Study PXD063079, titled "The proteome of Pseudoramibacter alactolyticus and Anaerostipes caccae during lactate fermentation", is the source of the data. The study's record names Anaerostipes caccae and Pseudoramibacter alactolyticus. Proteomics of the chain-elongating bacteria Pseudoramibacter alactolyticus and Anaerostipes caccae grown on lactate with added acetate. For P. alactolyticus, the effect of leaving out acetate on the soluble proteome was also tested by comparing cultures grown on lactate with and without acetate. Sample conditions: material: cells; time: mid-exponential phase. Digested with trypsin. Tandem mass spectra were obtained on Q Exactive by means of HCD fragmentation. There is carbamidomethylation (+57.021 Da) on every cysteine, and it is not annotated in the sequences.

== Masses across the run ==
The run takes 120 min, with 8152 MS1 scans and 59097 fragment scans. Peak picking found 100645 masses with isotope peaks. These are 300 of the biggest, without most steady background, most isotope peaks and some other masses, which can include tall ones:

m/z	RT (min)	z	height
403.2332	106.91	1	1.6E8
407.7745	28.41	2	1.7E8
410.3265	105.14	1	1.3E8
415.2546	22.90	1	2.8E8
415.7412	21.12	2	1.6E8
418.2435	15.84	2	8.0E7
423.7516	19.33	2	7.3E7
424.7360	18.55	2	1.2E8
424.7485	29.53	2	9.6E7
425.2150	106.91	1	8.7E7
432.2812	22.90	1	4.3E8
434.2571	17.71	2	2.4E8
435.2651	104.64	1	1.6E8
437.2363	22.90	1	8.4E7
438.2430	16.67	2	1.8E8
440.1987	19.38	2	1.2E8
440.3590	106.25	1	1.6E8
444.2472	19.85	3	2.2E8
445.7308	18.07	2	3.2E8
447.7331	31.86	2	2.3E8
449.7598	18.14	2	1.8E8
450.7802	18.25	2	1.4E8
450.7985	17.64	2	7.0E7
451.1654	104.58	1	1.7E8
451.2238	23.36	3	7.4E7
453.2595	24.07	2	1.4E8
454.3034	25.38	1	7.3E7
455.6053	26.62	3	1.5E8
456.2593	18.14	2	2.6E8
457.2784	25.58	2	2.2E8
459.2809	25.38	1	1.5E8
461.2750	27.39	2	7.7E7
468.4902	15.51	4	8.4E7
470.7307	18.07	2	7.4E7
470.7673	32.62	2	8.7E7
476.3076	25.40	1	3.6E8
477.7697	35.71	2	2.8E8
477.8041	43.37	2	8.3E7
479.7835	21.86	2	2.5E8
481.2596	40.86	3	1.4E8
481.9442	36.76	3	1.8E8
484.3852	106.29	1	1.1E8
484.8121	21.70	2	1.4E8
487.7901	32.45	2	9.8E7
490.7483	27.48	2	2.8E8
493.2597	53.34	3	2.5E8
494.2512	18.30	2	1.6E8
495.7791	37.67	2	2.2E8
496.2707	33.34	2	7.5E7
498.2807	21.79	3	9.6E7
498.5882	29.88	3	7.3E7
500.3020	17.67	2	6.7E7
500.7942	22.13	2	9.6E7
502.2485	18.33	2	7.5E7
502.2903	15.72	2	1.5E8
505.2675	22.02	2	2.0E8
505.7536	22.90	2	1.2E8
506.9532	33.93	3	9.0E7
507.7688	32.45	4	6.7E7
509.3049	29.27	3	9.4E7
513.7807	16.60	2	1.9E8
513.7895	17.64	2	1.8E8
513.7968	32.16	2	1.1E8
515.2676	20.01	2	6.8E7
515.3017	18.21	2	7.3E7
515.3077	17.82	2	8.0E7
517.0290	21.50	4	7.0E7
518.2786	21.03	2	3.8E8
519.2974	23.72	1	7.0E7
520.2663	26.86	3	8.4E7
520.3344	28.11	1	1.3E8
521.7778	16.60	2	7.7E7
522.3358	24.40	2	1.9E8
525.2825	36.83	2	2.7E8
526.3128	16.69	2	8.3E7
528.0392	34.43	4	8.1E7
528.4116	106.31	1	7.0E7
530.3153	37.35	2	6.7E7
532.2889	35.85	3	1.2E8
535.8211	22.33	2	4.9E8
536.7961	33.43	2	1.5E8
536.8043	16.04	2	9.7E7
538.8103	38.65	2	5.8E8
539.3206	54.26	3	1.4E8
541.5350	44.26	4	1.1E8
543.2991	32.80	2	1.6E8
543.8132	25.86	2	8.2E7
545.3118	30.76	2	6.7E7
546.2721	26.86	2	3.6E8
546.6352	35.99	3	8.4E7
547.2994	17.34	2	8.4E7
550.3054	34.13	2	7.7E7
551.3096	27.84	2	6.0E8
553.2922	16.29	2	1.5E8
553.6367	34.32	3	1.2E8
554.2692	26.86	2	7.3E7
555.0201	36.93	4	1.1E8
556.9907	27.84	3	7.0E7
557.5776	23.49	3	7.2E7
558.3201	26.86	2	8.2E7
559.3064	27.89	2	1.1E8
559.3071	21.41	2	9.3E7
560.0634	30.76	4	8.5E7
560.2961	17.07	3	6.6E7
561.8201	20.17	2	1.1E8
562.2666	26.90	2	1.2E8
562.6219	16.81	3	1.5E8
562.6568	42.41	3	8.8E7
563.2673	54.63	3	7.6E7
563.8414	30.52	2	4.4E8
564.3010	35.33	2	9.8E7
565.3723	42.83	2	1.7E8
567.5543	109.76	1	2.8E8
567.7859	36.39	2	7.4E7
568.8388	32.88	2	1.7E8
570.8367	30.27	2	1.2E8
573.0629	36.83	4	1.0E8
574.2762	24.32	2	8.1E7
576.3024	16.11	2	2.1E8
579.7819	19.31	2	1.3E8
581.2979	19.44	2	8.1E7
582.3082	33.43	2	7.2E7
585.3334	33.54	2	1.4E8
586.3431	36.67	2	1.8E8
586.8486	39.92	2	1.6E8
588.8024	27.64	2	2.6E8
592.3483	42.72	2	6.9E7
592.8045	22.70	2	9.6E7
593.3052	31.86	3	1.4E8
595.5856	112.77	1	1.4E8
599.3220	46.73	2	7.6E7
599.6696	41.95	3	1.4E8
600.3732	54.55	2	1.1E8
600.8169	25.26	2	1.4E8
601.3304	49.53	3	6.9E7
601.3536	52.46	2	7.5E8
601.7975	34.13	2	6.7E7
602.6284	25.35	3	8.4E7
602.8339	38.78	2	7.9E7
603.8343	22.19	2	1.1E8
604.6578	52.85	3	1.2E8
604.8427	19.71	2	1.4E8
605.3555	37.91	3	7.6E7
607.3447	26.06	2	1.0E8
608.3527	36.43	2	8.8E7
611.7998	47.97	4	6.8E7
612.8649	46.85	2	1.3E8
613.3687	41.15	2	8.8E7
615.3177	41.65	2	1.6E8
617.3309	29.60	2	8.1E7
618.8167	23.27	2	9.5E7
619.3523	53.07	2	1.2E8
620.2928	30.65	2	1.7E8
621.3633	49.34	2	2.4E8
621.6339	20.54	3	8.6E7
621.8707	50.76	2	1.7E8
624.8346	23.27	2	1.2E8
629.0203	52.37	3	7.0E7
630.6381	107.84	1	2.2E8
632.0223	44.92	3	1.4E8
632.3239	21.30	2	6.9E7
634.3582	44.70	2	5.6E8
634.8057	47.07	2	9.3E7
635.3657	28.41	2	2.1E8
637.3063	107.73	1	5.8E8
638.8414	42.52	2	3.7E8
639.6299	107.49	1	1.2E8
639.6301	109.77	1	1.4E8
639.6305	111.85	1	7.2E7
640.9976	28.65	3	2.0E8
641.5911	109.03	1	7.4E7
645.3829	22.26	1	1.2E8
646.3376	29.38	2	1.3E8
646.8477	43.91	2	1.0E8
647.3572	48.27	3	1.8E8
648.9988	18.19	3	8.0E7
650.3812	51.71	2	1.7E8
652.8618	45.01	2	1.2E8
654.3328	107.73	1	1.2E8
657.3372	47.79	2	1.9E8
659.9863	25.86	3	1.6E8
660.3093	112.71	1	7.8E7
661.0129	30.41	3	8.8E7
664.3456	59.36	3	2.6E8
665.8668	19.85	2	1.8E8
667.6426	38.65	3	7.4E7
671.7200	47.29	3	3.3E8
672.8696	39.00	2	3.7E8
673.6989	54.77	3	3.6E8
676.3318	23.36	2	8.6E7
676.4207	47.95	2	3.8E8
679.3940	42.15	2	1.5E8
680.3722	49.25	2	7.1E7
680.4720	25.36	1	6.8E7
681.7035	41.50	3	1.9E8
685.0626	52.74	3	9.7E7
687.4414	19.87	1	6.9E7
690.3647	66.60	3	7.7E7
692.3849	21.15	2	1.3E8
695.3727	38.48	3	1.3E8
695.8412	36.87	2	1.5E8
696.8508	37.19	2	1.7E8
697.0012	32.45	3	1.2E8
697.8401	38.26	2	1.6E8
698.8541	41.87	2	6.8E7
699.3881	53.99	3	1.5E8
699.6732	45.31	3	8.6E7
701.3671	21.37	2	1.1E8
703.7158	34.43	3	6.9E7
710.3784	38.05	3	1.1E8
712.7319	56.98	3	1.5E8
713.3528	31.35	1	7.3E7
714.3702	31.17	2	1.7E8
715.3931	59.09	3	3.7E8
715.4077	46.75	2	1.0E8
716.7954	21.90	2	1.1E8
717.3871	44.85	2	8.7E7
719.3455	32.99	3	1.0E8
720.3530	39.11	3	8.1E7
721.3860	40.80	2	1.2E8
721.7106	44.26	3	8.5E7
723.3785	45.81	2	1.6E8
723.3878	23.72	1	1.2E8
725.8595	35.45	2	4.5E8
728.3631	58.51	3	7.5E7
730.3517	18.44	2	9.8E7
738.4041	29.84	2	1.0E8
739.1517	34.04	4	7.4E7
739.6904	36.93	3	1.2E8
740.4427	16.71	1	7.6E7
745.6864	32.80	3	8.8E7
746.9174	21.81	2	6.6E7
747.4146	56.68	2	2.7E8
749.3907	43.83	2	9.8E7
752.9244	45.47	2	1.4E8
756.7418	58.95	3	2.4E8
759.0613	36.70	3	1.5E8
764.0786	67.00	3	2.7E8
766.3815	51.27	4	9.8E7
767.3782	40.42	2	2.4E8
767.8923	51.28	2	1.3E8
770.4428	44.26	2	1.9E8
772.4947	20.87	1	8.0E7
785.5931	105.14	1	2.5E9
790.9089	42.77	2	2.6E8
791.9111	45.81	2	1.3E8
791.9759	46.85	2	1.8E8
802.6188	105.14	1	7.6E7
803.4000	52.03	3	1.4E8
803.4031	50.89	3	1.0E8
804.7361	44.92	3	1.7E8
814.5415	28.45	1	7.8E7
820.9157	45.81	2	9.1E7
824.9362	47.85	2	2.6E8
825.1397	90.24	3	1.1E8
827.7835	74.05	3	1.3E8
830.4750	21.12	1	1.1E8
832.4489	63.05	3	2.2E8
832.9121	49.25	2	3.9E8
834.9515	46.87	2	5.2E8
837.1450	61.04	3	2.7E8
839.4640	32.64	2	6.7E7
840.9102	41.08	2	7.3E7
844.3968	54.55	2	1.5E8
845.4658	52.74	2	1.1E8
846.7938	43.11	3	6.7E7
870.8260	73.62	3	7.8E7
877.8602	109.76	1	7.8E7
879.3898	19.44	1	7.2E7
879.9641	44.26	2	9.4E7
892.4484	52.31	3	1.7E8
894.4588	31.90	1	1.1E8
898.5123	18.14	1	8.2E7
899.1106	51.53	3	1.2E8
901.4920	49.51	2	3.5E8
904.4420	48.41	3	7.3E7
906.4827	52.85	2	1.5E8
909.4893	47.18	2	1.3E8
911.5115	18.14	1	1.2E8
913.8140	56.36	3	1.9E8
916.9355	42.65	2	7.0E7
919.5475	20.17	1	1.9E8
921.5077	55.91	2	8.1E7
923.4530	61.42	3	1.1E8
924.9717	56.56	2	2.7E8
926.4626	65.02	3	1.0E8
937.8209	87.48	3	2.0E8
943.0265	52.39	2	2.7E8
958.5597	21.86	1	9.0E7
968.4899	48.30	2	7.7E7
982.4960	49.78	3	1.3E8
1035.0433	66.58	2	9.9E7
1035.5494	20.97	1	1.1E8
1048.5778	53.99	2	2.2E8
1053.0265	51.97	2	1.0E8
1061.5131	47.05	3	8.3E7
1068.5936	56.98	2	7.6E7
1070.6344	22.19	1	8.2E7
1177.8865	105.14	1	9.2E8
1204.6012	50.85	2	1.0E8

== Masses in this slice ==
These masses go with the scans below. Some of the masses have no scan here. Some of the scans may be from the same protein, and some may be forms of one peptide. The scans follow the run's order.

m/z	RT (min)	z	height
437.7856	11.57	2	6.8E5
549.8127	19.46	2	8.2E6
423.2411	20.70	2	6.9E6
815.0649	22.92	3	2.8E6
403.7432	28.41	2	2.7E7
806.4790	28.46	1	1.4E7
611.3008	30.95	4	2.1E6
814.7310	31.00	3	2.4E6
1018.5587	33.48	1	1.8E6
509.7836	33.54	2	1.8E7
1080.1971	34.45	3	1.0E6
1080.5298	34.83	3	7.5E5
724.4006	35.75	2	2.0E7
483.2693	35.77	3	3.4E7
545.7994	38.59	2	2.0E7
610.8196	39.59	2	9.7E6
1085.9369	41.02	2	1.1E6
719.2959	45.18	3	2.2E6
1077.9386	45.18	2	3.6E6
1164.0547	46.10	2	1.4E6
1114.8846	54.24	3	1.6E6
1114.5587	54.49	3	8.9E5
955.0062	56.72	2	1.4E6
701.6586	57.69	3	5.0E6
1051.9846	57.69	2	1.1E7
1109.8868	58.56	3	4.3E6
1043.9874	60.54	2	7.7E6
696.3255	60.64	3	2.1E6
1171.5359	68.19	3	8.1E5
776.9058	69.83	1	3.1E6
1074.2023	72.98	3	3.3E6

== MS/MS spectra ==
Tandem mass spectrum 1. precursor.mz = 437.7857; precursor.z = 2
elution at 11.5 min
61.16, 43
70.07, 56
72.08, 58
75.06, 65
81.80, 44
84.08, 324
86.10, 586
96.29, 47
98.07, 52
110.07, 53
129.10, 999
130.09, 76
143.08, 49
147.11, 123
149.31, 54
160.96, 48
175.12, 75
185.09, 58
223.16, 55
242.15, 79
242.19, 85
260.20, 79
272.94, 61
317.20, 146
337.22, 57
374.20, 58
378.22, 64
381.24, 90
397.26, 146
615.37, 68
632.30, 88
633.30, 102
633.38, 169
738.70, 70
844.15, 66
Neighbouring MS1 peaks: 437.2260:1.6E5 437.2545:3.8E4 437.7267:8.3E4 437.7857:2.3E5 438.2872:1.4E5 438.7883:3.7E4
Top hit: IKHVHLK
Certainty: medium, 80%
Competing matches: something unlisted (very low, 20%)
Peak labels: 129.10 -> y1-H2O+, 86.10 -> immonium L/I, 84.08 -> immonium K-NH3, 633.38 -> y5+, 317.20 -> y5++, 397.26 -> y3+, 147.11 -> y1+, 381.24 -> y6++, 242.19 -> b2+, 260.20 -> y2+, 130.09 -> y1-NH3+, 615.37 -> b5+, 72.08 -> immonium V, 110.07 -> immonium H

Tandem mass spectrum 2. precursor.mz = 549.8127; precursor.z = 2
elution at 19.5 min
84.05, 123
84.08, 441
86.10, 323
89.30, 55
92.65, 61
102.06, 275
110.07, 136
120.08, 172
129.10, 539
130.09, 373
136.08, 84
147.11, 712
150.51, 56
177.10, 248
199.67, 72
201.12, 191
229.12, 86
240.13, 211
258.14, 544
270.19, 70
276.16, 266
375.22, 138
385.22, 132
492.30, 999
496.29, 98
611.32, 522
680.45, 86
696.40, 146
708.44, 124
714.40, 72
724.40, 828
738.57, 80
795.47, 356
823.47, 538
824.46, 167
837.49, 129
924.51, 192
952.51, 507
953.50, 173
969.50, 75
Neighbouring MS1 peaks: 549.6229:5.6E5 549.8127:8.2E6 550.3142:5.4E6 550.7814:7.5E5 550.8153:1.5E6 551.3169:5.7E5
Top hit: DIRPEIVEK
Certainty: high, 99%
Competing matches: n/a
Peak labels: 492.30 -> y8++, 724.40 -> b6+, 147.11 -> y1+, 258.14 -> y2-H2O+, 129.10 -> y1-H2O+, 823.47 -> b7+, 611.32 -> b5+, 952.51 -> b8+, 84.08 -> immonium K-NH3, 130.09 -> y1-NH3+, 795.47 -> a7+, 86.10 -> immonium L/I, 102.06 -> immonium E, 276.16 -> y2+, 201.12 -> a2+, 696.40 -> a6+, 375.22 -> y3+, 385.22 -> b3+, 84.05 -> immonium E-H2O, 496.29 -> int(IRPE), 229.12 -> b2+, 270.19 -> int(IR)

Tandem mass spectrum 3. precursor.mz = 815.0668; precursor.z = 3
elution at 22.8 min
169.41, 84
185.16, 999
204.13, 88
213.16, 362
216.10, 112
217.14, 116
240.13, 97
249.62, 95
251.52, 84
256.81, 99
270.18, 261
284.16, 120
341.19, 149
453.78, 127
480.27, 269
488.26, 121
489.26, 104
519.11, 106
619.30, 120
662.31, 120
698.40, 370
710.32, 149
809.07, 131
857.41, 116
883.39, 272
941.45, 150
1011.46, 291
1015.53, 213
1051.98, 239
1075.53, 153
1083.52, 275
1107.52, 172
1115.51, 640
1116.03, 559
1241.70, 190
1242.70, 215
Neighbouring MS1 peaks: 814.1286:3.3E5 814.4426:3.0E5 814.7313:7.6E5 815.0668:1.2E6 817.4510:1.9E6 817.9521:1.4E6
Top hit: VIGASEQSHSVQGM(ox)TDTPIFGHK as its M+1 isotope
Certainty: medium, 80%
Competing matches: VIGASEQSH(ox)SVQGMTDTPIFGHK as its M+1 isotope (very low, 10%)
The site of the modification is ambiguous.
Peak labels (top candidate): 185.16 -> a2+, 1115.51 -> y21++, 698.40 -> y6+, 213.16 -> b2+, 1083.52 -> y21-CH4SO++, 270.18 -> b3+, 341.19 -> y3+, 488.26 -> y4+, 216.10 -> int(QS)

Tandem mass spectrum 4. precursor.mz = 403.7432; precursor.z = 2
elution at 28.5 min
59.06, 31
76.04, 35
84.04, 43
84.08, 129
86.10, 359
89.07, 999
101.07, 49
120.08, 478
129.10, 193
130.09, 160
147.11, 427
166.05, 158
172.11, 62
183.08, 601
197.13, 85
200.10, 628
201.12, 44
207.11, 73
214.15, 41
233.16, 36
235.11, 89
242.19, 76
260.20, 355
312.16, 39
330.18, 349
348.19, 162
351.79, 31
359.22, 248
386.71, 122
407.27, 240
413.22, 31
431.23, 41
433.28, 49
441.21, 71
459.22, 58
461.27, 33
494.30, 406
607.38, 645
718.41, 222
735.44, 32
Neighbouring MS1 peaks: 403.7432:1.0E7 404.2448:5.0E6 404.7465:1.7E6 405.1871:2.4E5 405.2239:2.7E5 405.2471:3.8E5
Top hit: AQLSFLK
Certainty: high, 99%
Competing matches: n/a
Peak labels: 607.38 -> y5+, 200.10 -> b2+, 183.08 -> b2-NH3+, 120.08 -> immonium F, 147.11 -> y1+, 494.30 -> y4+, 86.10 -> immonium L/I, 260.20 -> y2+, 330.18 -> int(LSF-H2O), 359.22 -> y6-H2O++, 407.27 -> y3+, 718.41 -> y6-NH3+, 129.10 -> y1-H2O+, 348.19 -> int(LSF), 130.09 -> y1-NH3+, 84.08 -> immonium K-NH3, 235.11 -> int(SF), 242.19 -> y2-H2O+, 207.11 -> int(SF-CO), 172.11 -> a2+, 101.07 -> immonium Q, 201.12 -> int(LS), 84.04 -> immonium Q-NH3, 735.44 -> y6+

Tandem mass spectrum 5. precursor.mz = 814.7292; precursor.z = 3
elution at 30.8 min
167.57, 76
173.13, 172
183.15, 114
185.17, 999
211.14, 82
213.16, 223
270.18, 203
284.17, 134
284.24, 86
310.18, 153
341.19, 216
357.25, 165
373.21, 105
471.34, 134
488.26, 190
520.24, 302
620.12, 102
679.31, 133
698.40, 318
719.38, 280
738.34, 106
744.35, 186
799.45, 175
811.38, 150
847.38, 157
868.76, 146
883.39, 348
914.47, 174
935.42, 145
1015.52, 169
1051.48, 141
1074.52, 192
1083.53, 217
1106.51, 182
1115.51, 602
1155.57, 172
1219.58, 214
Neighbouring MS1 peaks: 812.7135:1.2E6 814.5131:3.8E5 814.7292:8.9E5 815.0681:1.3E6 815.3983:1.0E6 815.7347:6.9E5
Top hit: VIGASEQSHSVQGM(ox)TDTPIFGHK
Certainty: fairly high, 90%
Competing matches: n/a
Peak labels: 185.17 -> a2+, 1115.51 -> y21++, 698.40 -> y6+, 213.16 -> b2+, 341.19 -> y3+, 1219.58 -> y11+, 270.18 -> b3+, 488.26 -> y4+, 1106.51 -> y21-H2O++, 799.45 -> y7+, 914.47 -> y8+, 1015.52 -> y9+, 1051.48 -> b20++, 284.17 -> y2+, 183.15 -> int(PI-CO), 211.14 -> int(PI)

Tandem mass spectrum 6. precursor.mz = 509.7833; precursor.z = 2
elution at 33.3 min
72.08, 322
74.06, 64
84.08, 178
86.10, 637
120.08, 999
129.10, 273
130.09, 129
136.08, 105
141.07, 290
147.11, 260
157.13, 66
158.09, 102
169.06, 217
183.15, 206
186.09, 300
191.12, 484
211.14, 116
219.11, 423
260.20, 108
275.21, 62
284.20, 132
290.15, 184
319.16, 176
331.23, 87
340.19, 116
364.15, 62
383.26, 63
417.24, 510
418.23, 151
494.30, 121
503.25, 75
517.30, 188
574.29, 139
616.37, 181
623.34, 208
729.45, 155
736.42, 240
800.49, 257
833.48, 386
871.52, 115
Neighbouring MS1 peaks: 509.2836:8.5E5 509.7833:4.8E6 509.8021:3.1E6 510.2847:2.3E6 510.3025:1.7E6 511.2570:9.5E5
Top hit: ANPLEYALK
Certainty: high, 99%
Competing matches: n/a
Peak labels: 86.10 -> immonium L/I, 417.24 -> y7++, 833.48 -> y7+, 186.09 -> b2+, 129.10 -> y1-H2O+, 147.11 -> y1+, 736.42 -> y6+, 169.06 -> b2-NH3+, 623.34 -> y5+, 84.08 -> immonium K-NH3, 574.29 -> int(PLEYA), 130.09 -> y1-NH3+, 494.30 -> y4+, 340.19 -> int(PLE), 260.20 -> y2+, 136.08 -> immonium Y, 158.09 -> a2+, 331.23 -> y3+, 503.25 -> int(PLEY), 364.15 -> int(EYA)
Probably co-isolated: FAALVVVGDK, 2+, precursor 509.80. Ions: 219.11 -> b2+, 290.15 -> b3+, 319.16 -> y3+, 418.23 -> y4+, 517.30 -> y5+, 616.37 -> y6+, 729.45 -> y7+, 800.49 -> y8+, 871.52 -> y9+

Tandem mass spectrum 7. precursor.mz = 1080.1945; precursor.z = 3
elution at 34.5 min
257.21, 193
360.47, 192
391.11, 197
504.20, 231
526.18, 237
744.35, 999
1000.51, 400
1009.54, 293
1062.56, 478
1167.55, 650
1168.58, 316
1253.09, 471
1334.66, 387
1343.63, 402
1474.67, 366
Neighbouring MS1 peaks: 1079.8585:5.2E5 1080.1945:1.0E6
Top hit: IAKEEYGISLTFHHHMGTVVQDPDEVER as its M+1 isotope
Certainty: low, 60%
Competing matches: something unlisted (low, 40%)
Peak labels: 744.35 -> y6+, 1167.55 -> y20++, 1343.63 -> y12+, 1474.67 -> y13+

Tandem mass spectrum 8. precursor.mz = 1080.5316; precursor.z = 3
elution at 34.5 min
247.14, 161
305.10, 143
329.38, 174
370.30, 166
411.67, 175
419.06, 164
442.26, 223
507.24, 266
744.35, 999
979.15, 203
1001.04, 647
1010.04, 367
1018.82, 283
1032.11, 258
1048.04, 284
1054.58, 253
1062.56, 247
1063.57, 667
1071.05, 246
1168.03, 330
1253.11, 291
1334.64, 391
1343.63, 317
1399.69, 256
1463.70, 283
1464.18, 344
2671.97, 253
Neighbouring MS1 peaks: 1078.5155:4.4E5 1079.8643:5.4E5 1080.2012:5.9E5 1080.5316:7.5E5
Top hit: IAKEEYGISLTFHHHMGTVVQDPDEVER as its M+2 isotope
Certainty: low, 55%
Competing matches: something unlisted (low, 45%)
Peak labels: 744.35 -> y6+, 1343.63 -> y12+, 442.26 -> b4+

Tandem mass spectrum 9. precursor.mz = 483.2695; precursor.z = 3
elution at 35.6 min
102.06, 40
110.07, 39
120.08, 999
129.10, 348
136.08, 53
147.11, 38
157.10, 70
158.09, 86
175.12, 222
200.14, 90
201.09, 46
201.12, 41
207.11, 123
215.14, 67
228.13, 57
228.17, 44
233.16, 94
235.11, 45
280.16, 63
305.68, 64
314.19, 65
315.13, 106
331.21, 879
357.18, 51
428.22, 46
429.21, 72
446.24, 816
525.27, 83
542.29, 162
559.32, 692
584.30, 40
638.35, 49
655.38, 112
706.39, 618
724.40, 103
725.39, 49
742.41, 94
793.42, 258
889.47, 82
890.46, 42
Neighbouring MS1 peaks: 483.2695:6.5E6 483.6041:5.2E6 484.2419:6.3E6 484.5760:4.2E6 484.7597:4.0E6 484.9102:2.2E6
Top hit: VKAENLSFLDGVR
Certainty: fairly high, 95%
Competing matches: n/a
Peak labels: 120.08 -> immonium F, 331.21 -> y3+, 446.24 -> y4+, 559.32 -> y5+, 706.39 -> y6+, 129.10 -> int(GV-CO), 793.42 -> y7+, 175.12 -> y1+, 542.29 -> b5+, 207.11 -> int(SF-CO), 655.38 -> b6+, 315.13 -> int(AEN), 724.40 -> b7-H2O+, 742.41 -> b7+, 200.14 -> int(KA), 158.09 -> y1-NH3+, 525.27 -> b5-NH3+, 889.47 -> b8+, 429.21 -> y4-NH3+, 157.10 -> int(GV), 280.16 -> y5++, 228.13 -> int(NL), 357.18 -> int(ENL), 725.39 -> b7-NH3+, 638.35 -> b6-NH3+, 428.22 -> int(AENL), 201.09 -> int(AE), 235.11 -> int(SF), 228.17 -> b2+, 201.12 -> int(LS), 102.06 -> immonium E

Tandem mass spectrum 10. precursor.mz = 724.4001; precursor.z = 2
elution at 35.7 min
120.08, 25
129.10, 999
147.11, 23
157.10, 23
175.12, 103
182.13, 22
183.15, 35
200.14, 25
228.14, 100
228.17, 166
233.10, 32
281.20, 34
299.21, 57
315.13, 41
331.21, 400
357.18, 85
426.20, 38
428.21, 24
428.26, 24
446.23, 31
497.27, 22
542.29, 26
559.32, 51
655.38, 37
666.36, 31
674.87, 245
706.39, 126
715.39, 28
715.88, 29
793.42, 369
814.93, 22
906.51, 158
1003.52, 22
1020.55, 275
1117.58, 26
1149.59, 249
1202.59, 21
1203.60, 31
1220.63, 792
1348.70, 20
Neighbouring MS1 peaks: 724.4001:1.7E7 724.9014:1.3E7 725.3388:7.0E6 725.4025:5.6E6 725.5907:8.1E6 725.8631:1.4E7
Same neutral mass as scan 9, at another charge and at about the same time. Shared peaks include scan 9's b5+, b6+, y1+, y3+, y4+, y5+, y6+ and y7+.
Top hit: VKAENLSFLDGVR
Certainty: high, 99%
Competing matches: n/a
Peak labels: 129.10 -> int(GV-CO), 1220.63 -> y11+, 331.21 -> y3+, 793.42 -> y7+, 1020.55 -> y9+, 1149.59 -> y10+, 674.87 -> y12++, 228.17 -> b2+, 906.51 -> y8+, 706.39 -> y6+, 175.12 -> y1+, 228.14 -> int(NL), 357.18 -> int(ENL), 299.21 -> b3+, 559.32 -> y5+, 315.13 -> int(AEN), 655.38 -> b6+, 281.20 -> b3-H2O+, 446.23 -> y4+, 666.36 -> y12-NH3++, 1203.60 -> y11-NH3+, 715.88 -> p-NH3++, 715.39 -> p-H2O++, 1117.58 -> b10+, 542.29 -> b5+, 200.14 -> int(KA), 120.08 -> immonium F, 428.26 -> b4+, 157.10 -> int(GV), 1003.52 -> y9-NH3+

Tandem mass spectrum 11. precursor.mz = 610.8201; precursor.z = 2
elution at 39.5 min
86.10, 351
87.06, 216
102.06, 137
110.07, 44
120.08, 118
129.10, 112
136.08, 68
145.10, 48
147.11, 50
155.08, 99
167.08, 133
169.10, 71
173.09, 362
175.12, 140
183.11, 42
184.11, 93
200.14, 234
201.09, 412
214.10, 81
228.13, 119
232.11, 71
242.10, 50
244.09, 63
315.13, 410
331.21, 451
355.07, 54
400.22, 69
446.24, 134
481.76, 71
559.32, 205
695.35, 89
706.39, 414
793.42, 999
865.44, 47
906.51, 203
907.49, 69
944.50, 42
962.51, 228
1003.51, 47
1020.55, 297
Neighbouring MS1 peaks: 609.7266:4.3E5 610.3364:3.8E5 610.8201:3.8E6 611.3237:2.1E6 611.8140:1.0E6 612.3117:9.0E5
Compared with scan 10, the neutral mass is about 227.16 Da lighter. Recurring here: that scan's y1+, y3+, y4+, y5+, y6+, y7+, y8+ and y9+. Moved by the same mass: scan 10's b5+ to 315.13 (b3+ here).
Top hit: AENLSFLDGVR
Certainty: high, 99%
Competing matches: n/a
Peak labels: 793.42 -> y7+, 331.21 -> y3+, 706.39 -> y6+, 201.09 -> b2+, 315.13 -> b3+, 173.09 -> a2+, 86.10 -> immonium L/I, 1020.55 -> y9+, 200.14 -> int(NL-CO), 87.06 -> immonium N, 559.32 -> y5+, 906.51 -> y8+, 175.12 -> y1+, 102.06 -> immonium E, 446.24 -> y4+, 228.13 -> int(NL), 120.08 -> immonium F, 244.09 -> int(EN)

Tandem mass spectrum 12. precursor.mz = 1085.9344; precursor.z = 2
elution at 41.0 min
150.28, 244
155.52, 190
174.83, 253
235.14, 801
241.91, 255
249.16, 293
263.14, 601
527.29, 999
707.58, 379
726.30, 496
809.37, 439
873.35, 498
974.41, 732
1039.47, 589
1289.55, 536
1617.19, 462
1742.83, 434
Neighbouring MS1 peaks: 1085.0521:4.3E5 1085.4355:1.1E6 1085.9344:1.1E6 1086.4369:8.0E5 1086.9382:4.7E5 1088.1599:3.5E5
Top hit: YVMNDEEWETFCTGM(ox)NK as its M+1 isotope
Certainty: fairly high, 85%
Competing matches: something unlisted (very low, 15%)
Peak labels: 235.14 -> a2+, 974.41 -> y8+, 263.14 -> b2+, 1289.55 -> y10+, 873.35 -> y7+, 726.30 -> y6+, 809.37 -> y7-CH4SO+

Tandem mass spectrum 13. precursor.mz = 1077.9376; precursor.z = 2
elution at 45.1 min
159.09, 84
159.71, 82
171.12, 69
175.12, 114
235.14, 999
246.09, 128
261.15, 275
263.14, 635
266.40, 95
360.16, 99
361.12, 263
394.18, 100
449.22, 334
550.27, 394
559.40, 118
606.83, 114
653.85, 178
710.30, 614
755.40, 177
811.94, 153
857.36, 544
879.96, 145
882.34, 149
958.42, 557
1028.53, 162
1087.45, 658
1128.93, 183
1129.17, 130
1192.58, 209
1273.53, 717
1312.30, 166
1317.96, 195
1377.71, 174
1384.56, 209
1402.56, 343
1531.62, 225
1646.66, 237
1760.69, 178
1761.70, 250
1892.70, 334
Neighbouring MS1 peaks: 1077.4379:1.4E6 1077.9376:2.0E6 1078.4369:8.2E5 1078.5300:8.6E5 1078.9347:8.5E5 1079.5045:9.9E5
Top hit: YVMNDEEWETFCTGMNK as its M+1 isotope
Certainty: high, 98%
Competing matches: n/a
Peak labels: 235.14 -> a2+, 1273.53 -> y10+, 1087.45 -> y9+, 263.14 -> b2+, 710.30 -> y6+, 958.42 -> y8+, 857.36 -> y7+, 550.27 -> y5+, 1402.56 -> y11+, 449.22 -> y4+, 261.15 -> y2+, 361.12 -> int(MND), 1761.70 -> y14+ M+1, 1646.66 -> y13+, 1531.62 -> y12+, 1384.56 -> y11-H2O+, 1760.69 -> y14+, 246.09 -> int(MN), 394.18 -> b3+, 159.09 -> immonium W

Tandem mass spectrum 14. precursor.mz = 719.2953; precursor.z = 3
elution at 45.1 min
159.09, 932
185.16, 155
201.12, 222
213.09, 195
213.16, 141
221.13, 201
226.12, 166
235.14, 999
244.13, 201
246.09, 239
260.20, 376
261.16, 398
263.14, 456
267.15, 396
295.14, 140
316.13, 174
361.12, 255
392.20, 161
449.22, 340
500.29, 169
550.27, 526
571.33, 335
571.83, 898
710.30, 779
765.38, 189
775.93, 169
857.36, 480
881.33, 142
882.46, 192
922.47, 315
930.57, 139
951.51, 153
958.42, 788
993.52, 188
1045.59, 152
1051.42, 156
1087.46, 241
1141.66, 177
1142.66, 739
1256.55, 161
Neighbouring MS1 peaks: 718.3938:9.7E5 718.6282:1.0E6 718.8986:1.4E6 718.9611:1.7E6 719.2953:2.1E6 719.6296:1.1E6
Top hit: YVMNDEEWETFCTGMNK as its M+2 isotope
Certainty: high, 98%
Competing matches: n/a
Peak labels: 235.14 -> a2+, 159.09 -> immonium W, 958.42 -> y8+, 710.30 -> y6+, 550.27 -> y5+, 857.36 -> y7+, 263.14 -> b2+, 261.16 -> y2+, 449.22 -> y4+, 361.12 -> int(MND), 1087.46 -> y9+, 246.09 -> int(MN), 244.13 -> y2-NH3+, 316.13 -> int(EW), 392.20 -> y3+, 881.33 -> b7+

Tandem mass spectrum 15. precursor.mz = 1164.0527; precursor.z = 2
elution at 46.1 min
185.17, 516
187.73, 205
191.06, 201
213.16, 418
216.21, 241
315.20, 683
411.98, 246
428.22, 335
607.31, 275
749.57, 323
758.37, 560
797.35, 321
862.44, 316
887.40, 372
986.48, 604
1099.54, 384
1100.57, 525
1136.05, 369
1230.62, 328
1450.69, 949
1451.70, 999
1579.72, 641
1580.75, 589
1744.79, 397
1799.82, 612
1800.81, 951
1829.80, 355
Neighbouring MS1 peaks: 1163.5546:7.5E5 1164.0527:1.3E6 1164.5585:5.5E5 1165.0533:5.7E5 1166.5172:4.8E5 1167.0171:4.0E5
Top hit: VLENAGYEGYMLVEAEQDPAK as its M+1 isotope
Certainty: high, 98%
Competing matches: n/a
Peak labels: 1451.70 -> y13+ M+1, 1800.81 -> y16+ M+1, 1450.69 -> y13+, 315.20 -> y3+, 1579.72 -> y14+, 1799.82 -> y16+, 986.48 -> y9+, 758.37 -> y7+, 185.17 -> a2+, 213.16 -> b2+, 1099.54 -> y10+, 887.40 -> y8+, 428.22 -> int(LENA), 1230.62 -> y11+

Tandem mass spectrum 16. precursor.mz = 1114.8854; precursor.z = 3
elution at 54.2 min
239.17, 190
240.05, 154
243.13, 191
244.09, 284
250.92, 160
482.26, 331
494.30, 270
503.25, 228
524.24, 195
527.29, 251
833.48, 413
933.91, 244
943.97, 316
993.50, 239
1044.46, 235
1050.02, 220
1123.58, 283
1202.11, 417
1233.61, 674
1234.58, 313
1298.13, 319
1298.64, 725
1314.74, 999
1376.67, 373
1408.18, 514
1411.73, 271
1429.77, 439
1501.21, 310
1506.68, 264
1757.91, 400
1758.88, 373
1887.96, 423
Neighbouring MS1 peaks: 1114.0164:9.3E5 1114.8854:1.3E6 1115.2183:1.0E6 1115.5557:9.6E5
Top hit: VLENAGYEGYM(ox)LVEAEQDPAKANPLEYALK as its M+1 isotope
Certainty: fairly high, 90%
Competing matches: n/a
Peak labels: 1314.74 -> y12+, 1298.64 -> y23++ M+1, 1233.61 -> y22++, 1408.18 -> y25++, 1429.77 -> y13+, 833.48 -> y7+, 1757.91 -> y16+, 1298.13 -> y23++, 943.97 -> y17++, 244.09 -> int(EN), 1123.58 -> y20++, 494.30 -> y4+, 527.29 -> b5+, 993.50 -> y18++, 503.25 -> int(PLEY), 243.13 -> int(LE)

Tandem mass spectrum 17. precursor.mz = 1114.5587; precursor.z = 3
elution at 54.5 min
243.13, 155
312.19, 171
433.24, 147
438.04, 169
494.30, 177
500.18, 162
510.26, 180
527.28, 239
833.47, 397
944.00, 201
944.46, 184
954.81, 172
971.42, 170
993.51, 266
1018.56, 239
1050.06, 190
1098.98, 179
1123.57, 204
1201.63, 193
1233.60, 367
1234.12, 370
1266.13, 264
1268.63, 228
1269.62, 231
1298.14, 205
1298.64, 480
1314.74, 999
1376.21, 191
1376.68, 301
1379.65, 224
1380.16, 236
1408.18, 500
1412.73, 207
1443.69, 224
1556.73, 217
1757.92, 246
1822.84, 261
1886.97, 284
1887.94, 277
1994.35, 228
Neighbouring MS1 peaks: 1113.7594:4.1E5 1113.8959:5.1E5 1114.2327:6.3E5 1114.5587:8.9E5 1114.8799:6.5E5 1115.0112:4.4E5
Top hit: VLENAGYEGYM(ox)LVEAEQDPAKANPLEYALK
Certainty: fairly high, 90%
Competing matches: n/a
Peak labels: 1314.74 -> y12+, 1408.18 -> y25++, 1298.64 -> y23++ M+1, 833.47 -> y7+, 1233.60 -> y22++, 1886.97 -> y17+, 993.51 -> y18++, 1266.13 -> y23-CH4SO++, 1757.92 -> y16+, 1018.56 -> y9+, 527.28 -> b5+, 1379.65 -> y24++, 1443.69 -> y26++, 1556.73 -> y28-NH3++, 1412.73 -> y13-NH3+, 1298.14 -> y23++, 1123.57 -> y20++, 1050.06 -> y19++, 510.26 -> b5-NH3+, 494.30 -> y4+, 243.13 -> int(LE)

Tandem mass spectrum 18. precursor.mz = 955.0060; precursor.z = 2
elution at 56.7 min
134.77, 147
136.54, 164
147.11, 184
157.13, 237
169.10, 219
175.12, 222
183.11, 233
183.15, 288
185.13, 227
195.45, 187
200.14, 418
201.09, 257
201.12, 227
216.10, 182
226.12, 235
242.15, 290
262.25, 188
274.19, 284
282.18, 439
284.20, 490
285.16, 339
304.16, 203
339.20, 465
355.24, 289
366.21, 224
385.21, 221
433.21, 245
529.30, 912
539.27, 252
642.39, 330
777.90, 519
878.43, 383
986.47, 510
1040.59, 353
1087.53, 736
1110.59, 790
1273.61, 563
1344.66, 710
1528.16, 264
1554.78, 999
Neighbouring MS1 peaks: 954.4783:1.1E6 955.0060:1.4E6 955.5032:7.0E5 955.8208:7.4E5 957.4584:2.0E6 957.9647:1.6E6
Top hit: LGIAPIAWTNDDLPDLGK
Certainty: high, 99%
Competing matches: n/a
Peak labels: 1554.78 -> y14+, 529.30 -> y5+, 1087.53 -> y10+, 1344.66 -> y12+, 1273.61 -> y11+, 777.90 -> y14++, 986.47 -> y9+, 284.20 -> b3+, 339.20 -> int(GIAP), 282.18 -> int(IAP), 642.39 -> y6+, 242.15 -> int(GIA), 355.24 -> b4+, 157.13 -> int(IA-CO), 185.13 -> int(IA), 169.10 -> int(AP), 147.11 -> y1+, 216.10 -> int(TN)

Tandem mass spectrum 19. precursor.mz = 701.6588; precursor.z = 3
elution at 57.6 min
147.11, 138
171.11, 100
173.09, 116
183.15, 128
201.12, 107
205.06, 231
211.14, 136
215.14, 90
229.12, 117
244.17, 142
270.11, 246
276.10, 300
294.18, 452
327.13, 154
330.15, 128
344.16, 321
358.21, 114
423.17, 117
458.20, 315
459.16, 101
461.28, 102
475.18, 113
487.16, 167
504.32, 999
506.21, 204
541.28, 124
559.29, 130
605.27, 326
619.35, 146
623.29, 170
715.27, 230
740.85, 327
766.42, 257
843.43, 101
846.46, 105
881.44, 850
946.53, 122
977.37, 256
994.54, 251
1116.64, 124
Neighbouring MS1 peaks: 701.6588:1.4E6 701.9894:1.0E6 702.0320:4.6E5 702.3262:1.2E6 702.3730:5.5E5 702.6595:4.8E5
Top hit: M(ox)GAFTVPGDGCIDFDPIFK
Certainty: high, 99%
Competing matches: n/a
Peak labels: 504.32 -> y4+, 881.44 -> y7+, 294.18 -> y2+, 740.85 -> y13++, 605.27 -> b6-H2O+, 276.10 -> b3+, 766.42 -> y6+, 994.54 -> y8+, 270.11 -> int(PGD), 205.06 -> b2+, 506.21 -> b5-H2O+, 623.29 -> b6+, 487.16 -> int(PGDGC), 327.13 -> int(PGDG), 619.35 -> y5+, 147.11 -> y1+, 211.14 -> int(PI), 559.29 -> b6-CH4SO+, 183.15 -> int(PI-CO), 423.17 -> b4+, 229.12 -> int(ID), 358.21 -> int(PIF), 475.18 -> int(DFDP), 201.12 -> int(TV)

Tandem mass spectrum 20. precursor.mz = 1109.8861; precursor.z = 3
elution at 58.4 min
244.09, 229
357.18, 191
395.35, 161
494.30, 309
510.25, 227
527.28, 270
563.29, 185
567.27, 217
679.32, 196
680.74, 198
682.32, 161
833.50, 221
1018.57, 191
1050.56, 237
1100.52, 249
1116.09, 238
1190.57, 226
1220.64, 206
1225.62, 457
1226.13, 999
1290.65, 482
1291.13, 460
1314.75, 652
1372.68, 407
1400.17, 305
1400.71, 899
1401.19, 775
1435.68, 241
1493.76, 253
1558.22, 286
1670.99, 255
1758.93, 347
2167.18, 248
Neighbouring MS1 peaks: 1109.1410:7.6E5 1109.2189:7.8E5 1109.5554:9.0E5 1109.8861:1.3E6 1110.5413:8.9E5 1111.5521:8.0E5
Top hit: VLENAGYEGYMLVEAEQDPAKANPLEYALK as its M+2 isotope
Certainty: low, 60%
Competing matches: something unlisted (low, 40%)
Peak labels: 1226.13 -> y22++ M+1, 1314.75 -> y12+, 1225.62 -> y22++, 494.30 -> y4+, 1400.17 -> y25++, 527.28 -> b5+, 1435.68 -> y26++, 510.25 -> b5-NH3+, 567.27 -> b6-NH3+, 357.18 -> int(LEN), 1018.57 -> y9+

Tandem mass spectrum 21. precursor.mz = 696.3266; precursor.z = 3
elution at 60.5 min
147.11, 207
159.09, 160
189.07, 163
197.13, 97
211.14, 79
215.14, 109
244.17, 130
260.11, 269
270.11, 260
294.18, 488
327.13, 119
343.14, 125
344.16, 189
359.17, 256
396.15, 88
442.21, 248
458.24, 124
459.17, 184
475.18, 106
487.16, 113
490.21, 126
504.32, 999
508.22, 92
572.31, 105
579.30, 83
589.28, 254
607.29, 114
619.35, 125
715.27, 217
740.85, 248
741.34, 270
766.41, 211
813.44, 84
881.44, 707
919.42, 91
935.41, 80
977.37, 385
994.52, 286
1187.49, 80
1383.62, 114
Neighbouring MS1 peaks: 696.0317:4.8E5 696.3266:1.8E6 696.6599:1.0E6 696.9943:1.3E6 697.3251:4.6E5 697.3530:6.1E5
Against scan 19, this peptide measures about 16.00 Da lighter. The peaks in common include scan 19's y1+, y2+, y4+, y5+, y6+, y7+, y8+ and y13++. Moved by the same mass: scan 19's b2+ to 189.07, b3+ to 260.11, b6+ to 607.29.
Top hit: MGAFTVPGDGCIDFDPIFK
Certainty: high, 99%
Competing matches: n/a
Peak labels: 504.32 -> y4+, 881.44 -> y7+, 294.18 -> y2+, 994.52 -> y8+, 741.34 -> y13++ M+1, 260.11 -> b3+, 270.11 -> int(PGD), 589.28 -> b6-H2O+, 740.85 -> y13++, 766.41 -> y6+, 147.11 -> y1+, 189.07 -> b2+, 490.21 -> b5-H2O+, 619.35 -> y5+, 327.13 -> int(PGDG), 1383.62 -> y12+, 607.29 -> b6+, 487.16 -> int(PGDGC), 475.18 -> int(DFDP), 197.13 -> int(VP), 508.22 -> b5+, 579.30 -> a6+, 211.14 -> int(PI)

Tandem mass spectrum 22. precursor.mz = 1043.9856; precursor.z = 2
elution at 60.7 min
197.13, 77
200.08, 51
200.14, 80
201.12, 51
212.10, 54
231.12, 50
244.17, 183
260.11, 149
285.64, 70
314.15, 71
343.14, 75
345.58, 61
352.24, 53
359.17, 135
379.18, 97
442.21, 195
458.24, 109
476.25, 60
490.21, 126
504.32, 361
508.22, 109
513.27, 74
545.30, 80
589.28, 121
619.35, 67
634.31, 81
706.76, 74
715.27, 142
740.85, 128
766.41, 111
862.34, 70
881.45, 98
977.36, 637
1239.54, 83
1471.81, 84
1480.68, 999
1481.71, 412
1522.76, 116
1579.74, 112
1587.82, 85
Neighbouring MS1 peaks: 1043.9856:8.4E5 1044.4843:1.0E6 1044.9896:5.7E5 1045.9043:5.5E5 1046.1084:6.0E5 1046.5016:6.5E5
Same neutral mass as scan 21, in a different charge state and at about the same time. Shared peaks include scan 21's b3+, b5+, y4+, y5+, y6+, y7+ and y13++.
Top hit: MGAFTVPGDGCIDFDPIFK
Certainty: fairly high, 90%
Competing matches: n/a
Peak labels: 1480.68 -> y13+, 504.32 -> y4+, 260.11 -> b3+, 740.85 -> y13++, 490.21 -> b5-H2O+, 589.28 -> b6-H2O+, 1579.74 -> y14+, 766.41 -> y6+, 508.22 -> b5+, 881.45 -> y7+, 197.13 -> int(VP), 619.35 -> y5+, 201.12 -> int(TV)

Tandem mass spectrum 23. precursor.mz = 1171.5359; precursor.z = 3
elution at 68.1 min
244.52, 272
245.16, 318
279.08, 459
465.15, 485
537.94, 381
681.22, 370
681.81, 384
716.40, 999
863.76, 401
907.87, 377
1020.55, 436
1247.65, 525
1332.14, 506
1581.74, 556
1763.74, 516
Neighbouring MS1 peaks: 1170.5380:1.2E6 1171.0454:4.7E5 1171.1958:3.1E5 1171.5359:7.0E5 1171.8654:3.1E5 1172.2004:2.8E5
Top hit: M(ox)MADTDPAYVSLLFDTGHFTYCGADPLEMVK as its M+1 isotope
Certainty: very low, 35%
Competing matches: MM(ox)ADTDPAYVSLLFDTGHFTYCGADPLEMVK as its M+1 isotope (very low, 25%); something unlisted (low, 40%)
The site of the modification is ambiguous.
Peak labels (top candidate): 716.40 -> y6+, 1581.74 -> y28++, 1332.14 -> y23++, 465.15 -> b4+, 279.08 -> b2+, 681.22 -> b6+

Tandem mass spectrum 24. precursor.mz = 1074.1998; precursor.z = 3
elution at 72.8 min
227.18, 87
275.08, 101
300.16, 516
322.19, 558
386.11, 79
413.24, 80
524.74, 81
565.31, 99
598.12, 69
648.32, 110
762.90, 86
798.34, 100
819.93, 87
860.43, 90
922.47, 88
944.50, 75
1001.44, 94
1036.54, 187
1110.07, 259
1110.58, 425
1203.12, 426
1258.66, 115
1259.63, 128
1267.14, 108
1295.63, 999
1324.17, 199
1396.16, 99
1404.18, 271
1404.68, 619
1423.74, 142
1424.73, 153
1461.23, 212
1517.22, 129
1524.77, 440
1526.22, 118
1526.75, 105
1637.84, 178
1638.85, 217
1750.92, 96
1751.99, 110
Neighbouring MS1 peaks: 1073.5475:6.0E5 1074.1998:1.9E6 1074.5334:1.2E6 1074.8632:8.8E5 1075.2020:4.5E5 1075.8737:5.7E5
Top hit: GIEICNQWFSSFLITKPFEEVEKDFR as its M+1 isotope
Certainty: high, 98%
Competing matches: n/a
Peak labels: 1295.63 -> y10+, 1404.68 -> y22++ M+1, 322.19 -> y2+, 300.16 -> b3+, 1524.77 -> y12+, 1203.12 -> y19++, 1110.58 -> y18++ M+1, 1404.18 -> y22++, 1110.07 -> y18++, 1638.85 -> y13+ M+1, 1324.17 -> y21++, 1036.54 -> y17++, 1637.84 -> y13+, 1423.74 -> y11+, 648.32 -> y10++, 1267.14 -> y20++, 275.08 -> int(CN), 798.34 -> b7-NH3+, 565.31 -> y4+, 1750.92 -> y14+, 1001.44 -> b8+, 922.47 -> y7+, 227.18 -> int(LI), 762.90 -> y12++, 413.24 -> b4+

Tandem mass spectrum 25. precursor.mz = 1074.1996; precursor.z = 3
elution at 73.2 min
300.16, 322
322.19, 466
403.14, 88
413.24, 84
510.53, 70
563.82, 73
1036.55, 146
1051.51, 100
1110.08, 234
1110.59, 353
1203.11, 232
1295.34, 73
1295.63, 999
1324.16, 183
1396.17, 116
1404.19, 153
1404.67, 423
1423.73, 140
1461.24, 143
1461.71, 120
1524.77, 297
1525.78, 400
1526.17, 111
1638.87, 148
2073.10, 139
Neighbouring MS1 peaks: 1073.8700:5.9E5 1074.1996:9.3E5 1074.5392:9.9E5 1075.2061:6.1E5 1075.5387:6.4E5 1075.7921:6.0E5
Top hit: GIEICNQWFSSFLITKPFEEVEKDFR as its M+1 isotope
Certainty: medium, 80%
Competing matches: GIEICN(deam)QWFSSFLITKPFEEVEKDFR (very low, 5%); something unlisted (very low, 15%)
The extra dalton could be deamidation or an isotope peak.
Peak labels (top candidate): 1295.63 -> y10+, 322.19 -> y2+, 1525.78 -> y12+ M+1, 300.16 -> b3+, 1524.77 -> y12+, 1110.08 -> y18++, 1203.11 -> y19++, 1324.16 -> y21++, 1404.19 -> y22++, 1036.55 -> y17++, 1423.73 -> y11+, 1051.51 -> y8+, 403.14 -> int(CNQ), 413.24 -> b4+

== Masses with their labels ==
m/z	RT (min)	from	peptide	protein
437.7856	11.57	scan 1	IKHVHLK (uncertain)	iolE, if the peptide is right
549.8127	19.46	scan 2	DIRPEIVEK	iolE
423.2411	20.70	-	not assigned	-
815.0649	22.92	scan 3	VIGASEQSHSVQGM(ox)TDTPIFGHK as its M+1 isotope (site uncertain)	iolE
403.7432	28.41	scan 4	AQLSFLK	iolE
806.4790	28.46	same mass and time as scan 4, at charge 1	AQLSFLK	iolE
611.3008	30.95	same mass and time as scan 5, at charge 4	VIGASEQSHSVQGM(ox)TDTPIFGHK	iolE
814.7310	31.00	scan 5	VIGASEQSHSVQGM(ox)TDTPIFGHK	iolE
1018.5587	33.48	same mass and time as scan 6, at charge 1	ANPLEYALK	iolE
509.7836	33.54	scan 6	ANPLEYALK	iolE
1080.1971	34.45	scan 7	IAKEEYGISLTFHHHMGTVVQDPDEVER as its M+1 isotope (uncertain)	iolE, if the peptide is right
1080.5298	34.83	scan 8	IAKEEYGISLTFHHHMGTVVQDPDEVER as its M+2 isotope (uncertain)	iolE, if the peptide is right
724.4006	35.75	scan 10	VKAENLSFLDGVR	iolE
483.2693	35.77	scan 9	VKAENLSFLDGVR	iolE
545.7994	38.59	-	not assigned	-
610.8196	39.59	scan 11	AENLSFLDGVR	iolE
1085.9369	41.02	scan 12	YVMNDEEWETFCTGM(ox)NK as its M+1 isotope	iolE
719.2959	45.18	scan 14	YVMNDEEWETFCTGMNK as its M+2 isotope	iolE
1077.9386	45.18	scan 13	YVMNDEEWETFCTGMNK as its M+1 isotope	iolE
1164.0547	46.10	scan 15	VLENAGYEGYMLVEAEQDPAK as its M+1 isotope	iolE
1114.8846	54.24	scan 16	VLENAGYEGYM(ox)LVEAEQDPAKANPLEYALK as its M+1 isotope	iolE
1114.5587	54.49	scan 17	VLENAGYEGYM(ox)LVEAEQDPAKANPLEYALK	iolE
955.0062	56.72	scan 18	LGIAPIAWTNDDLPDLGK	iolE
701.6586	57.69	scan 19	M(ox)GAFTVPGDGCIDFDPIFK	iolE
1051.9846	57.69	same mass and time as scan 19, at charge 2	M(ox)GAFTVPGDGCIDFDPIFK	iolE
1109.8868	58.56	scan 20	VLENAGYEGYMLVEAEQDPAKANPLEYALK as its M+2 isotope (uncertain)	iolE, if the peptide is right
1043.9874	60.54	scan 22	MGAFTVPGDGCIDFDPIFK	iolE
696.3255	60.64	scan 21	MGAFTVPGDGCIDFDPIFK	iolE
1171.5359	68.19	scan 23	M(ox)MADTDPAYVSLLFDTGHFTYCGADPLEMVK as its M+1 isotope (only a guess)	iolE, if the peptide is right
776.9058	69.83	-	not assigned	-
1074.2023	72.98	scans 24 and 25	GIEICNQWFSSFLITKPFEEVEKDFR as its M+1 isotope	iolE

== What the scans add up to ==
- Scans 2, 3, 4, 5, 6, 9, 10, 11, 12, 13, 14, 15, 16, 17, 18, 19, 21, 22, 24 and 25: 12 peptides of Inosose dehydratase (iolE, B0MFL3, Anaerostipes caccae). These scans cover residues 9-26, 66-98, 104-143 and 218-288 of its 299 residues. Scans 1, 7, 8, 20 and 23 may belong here too.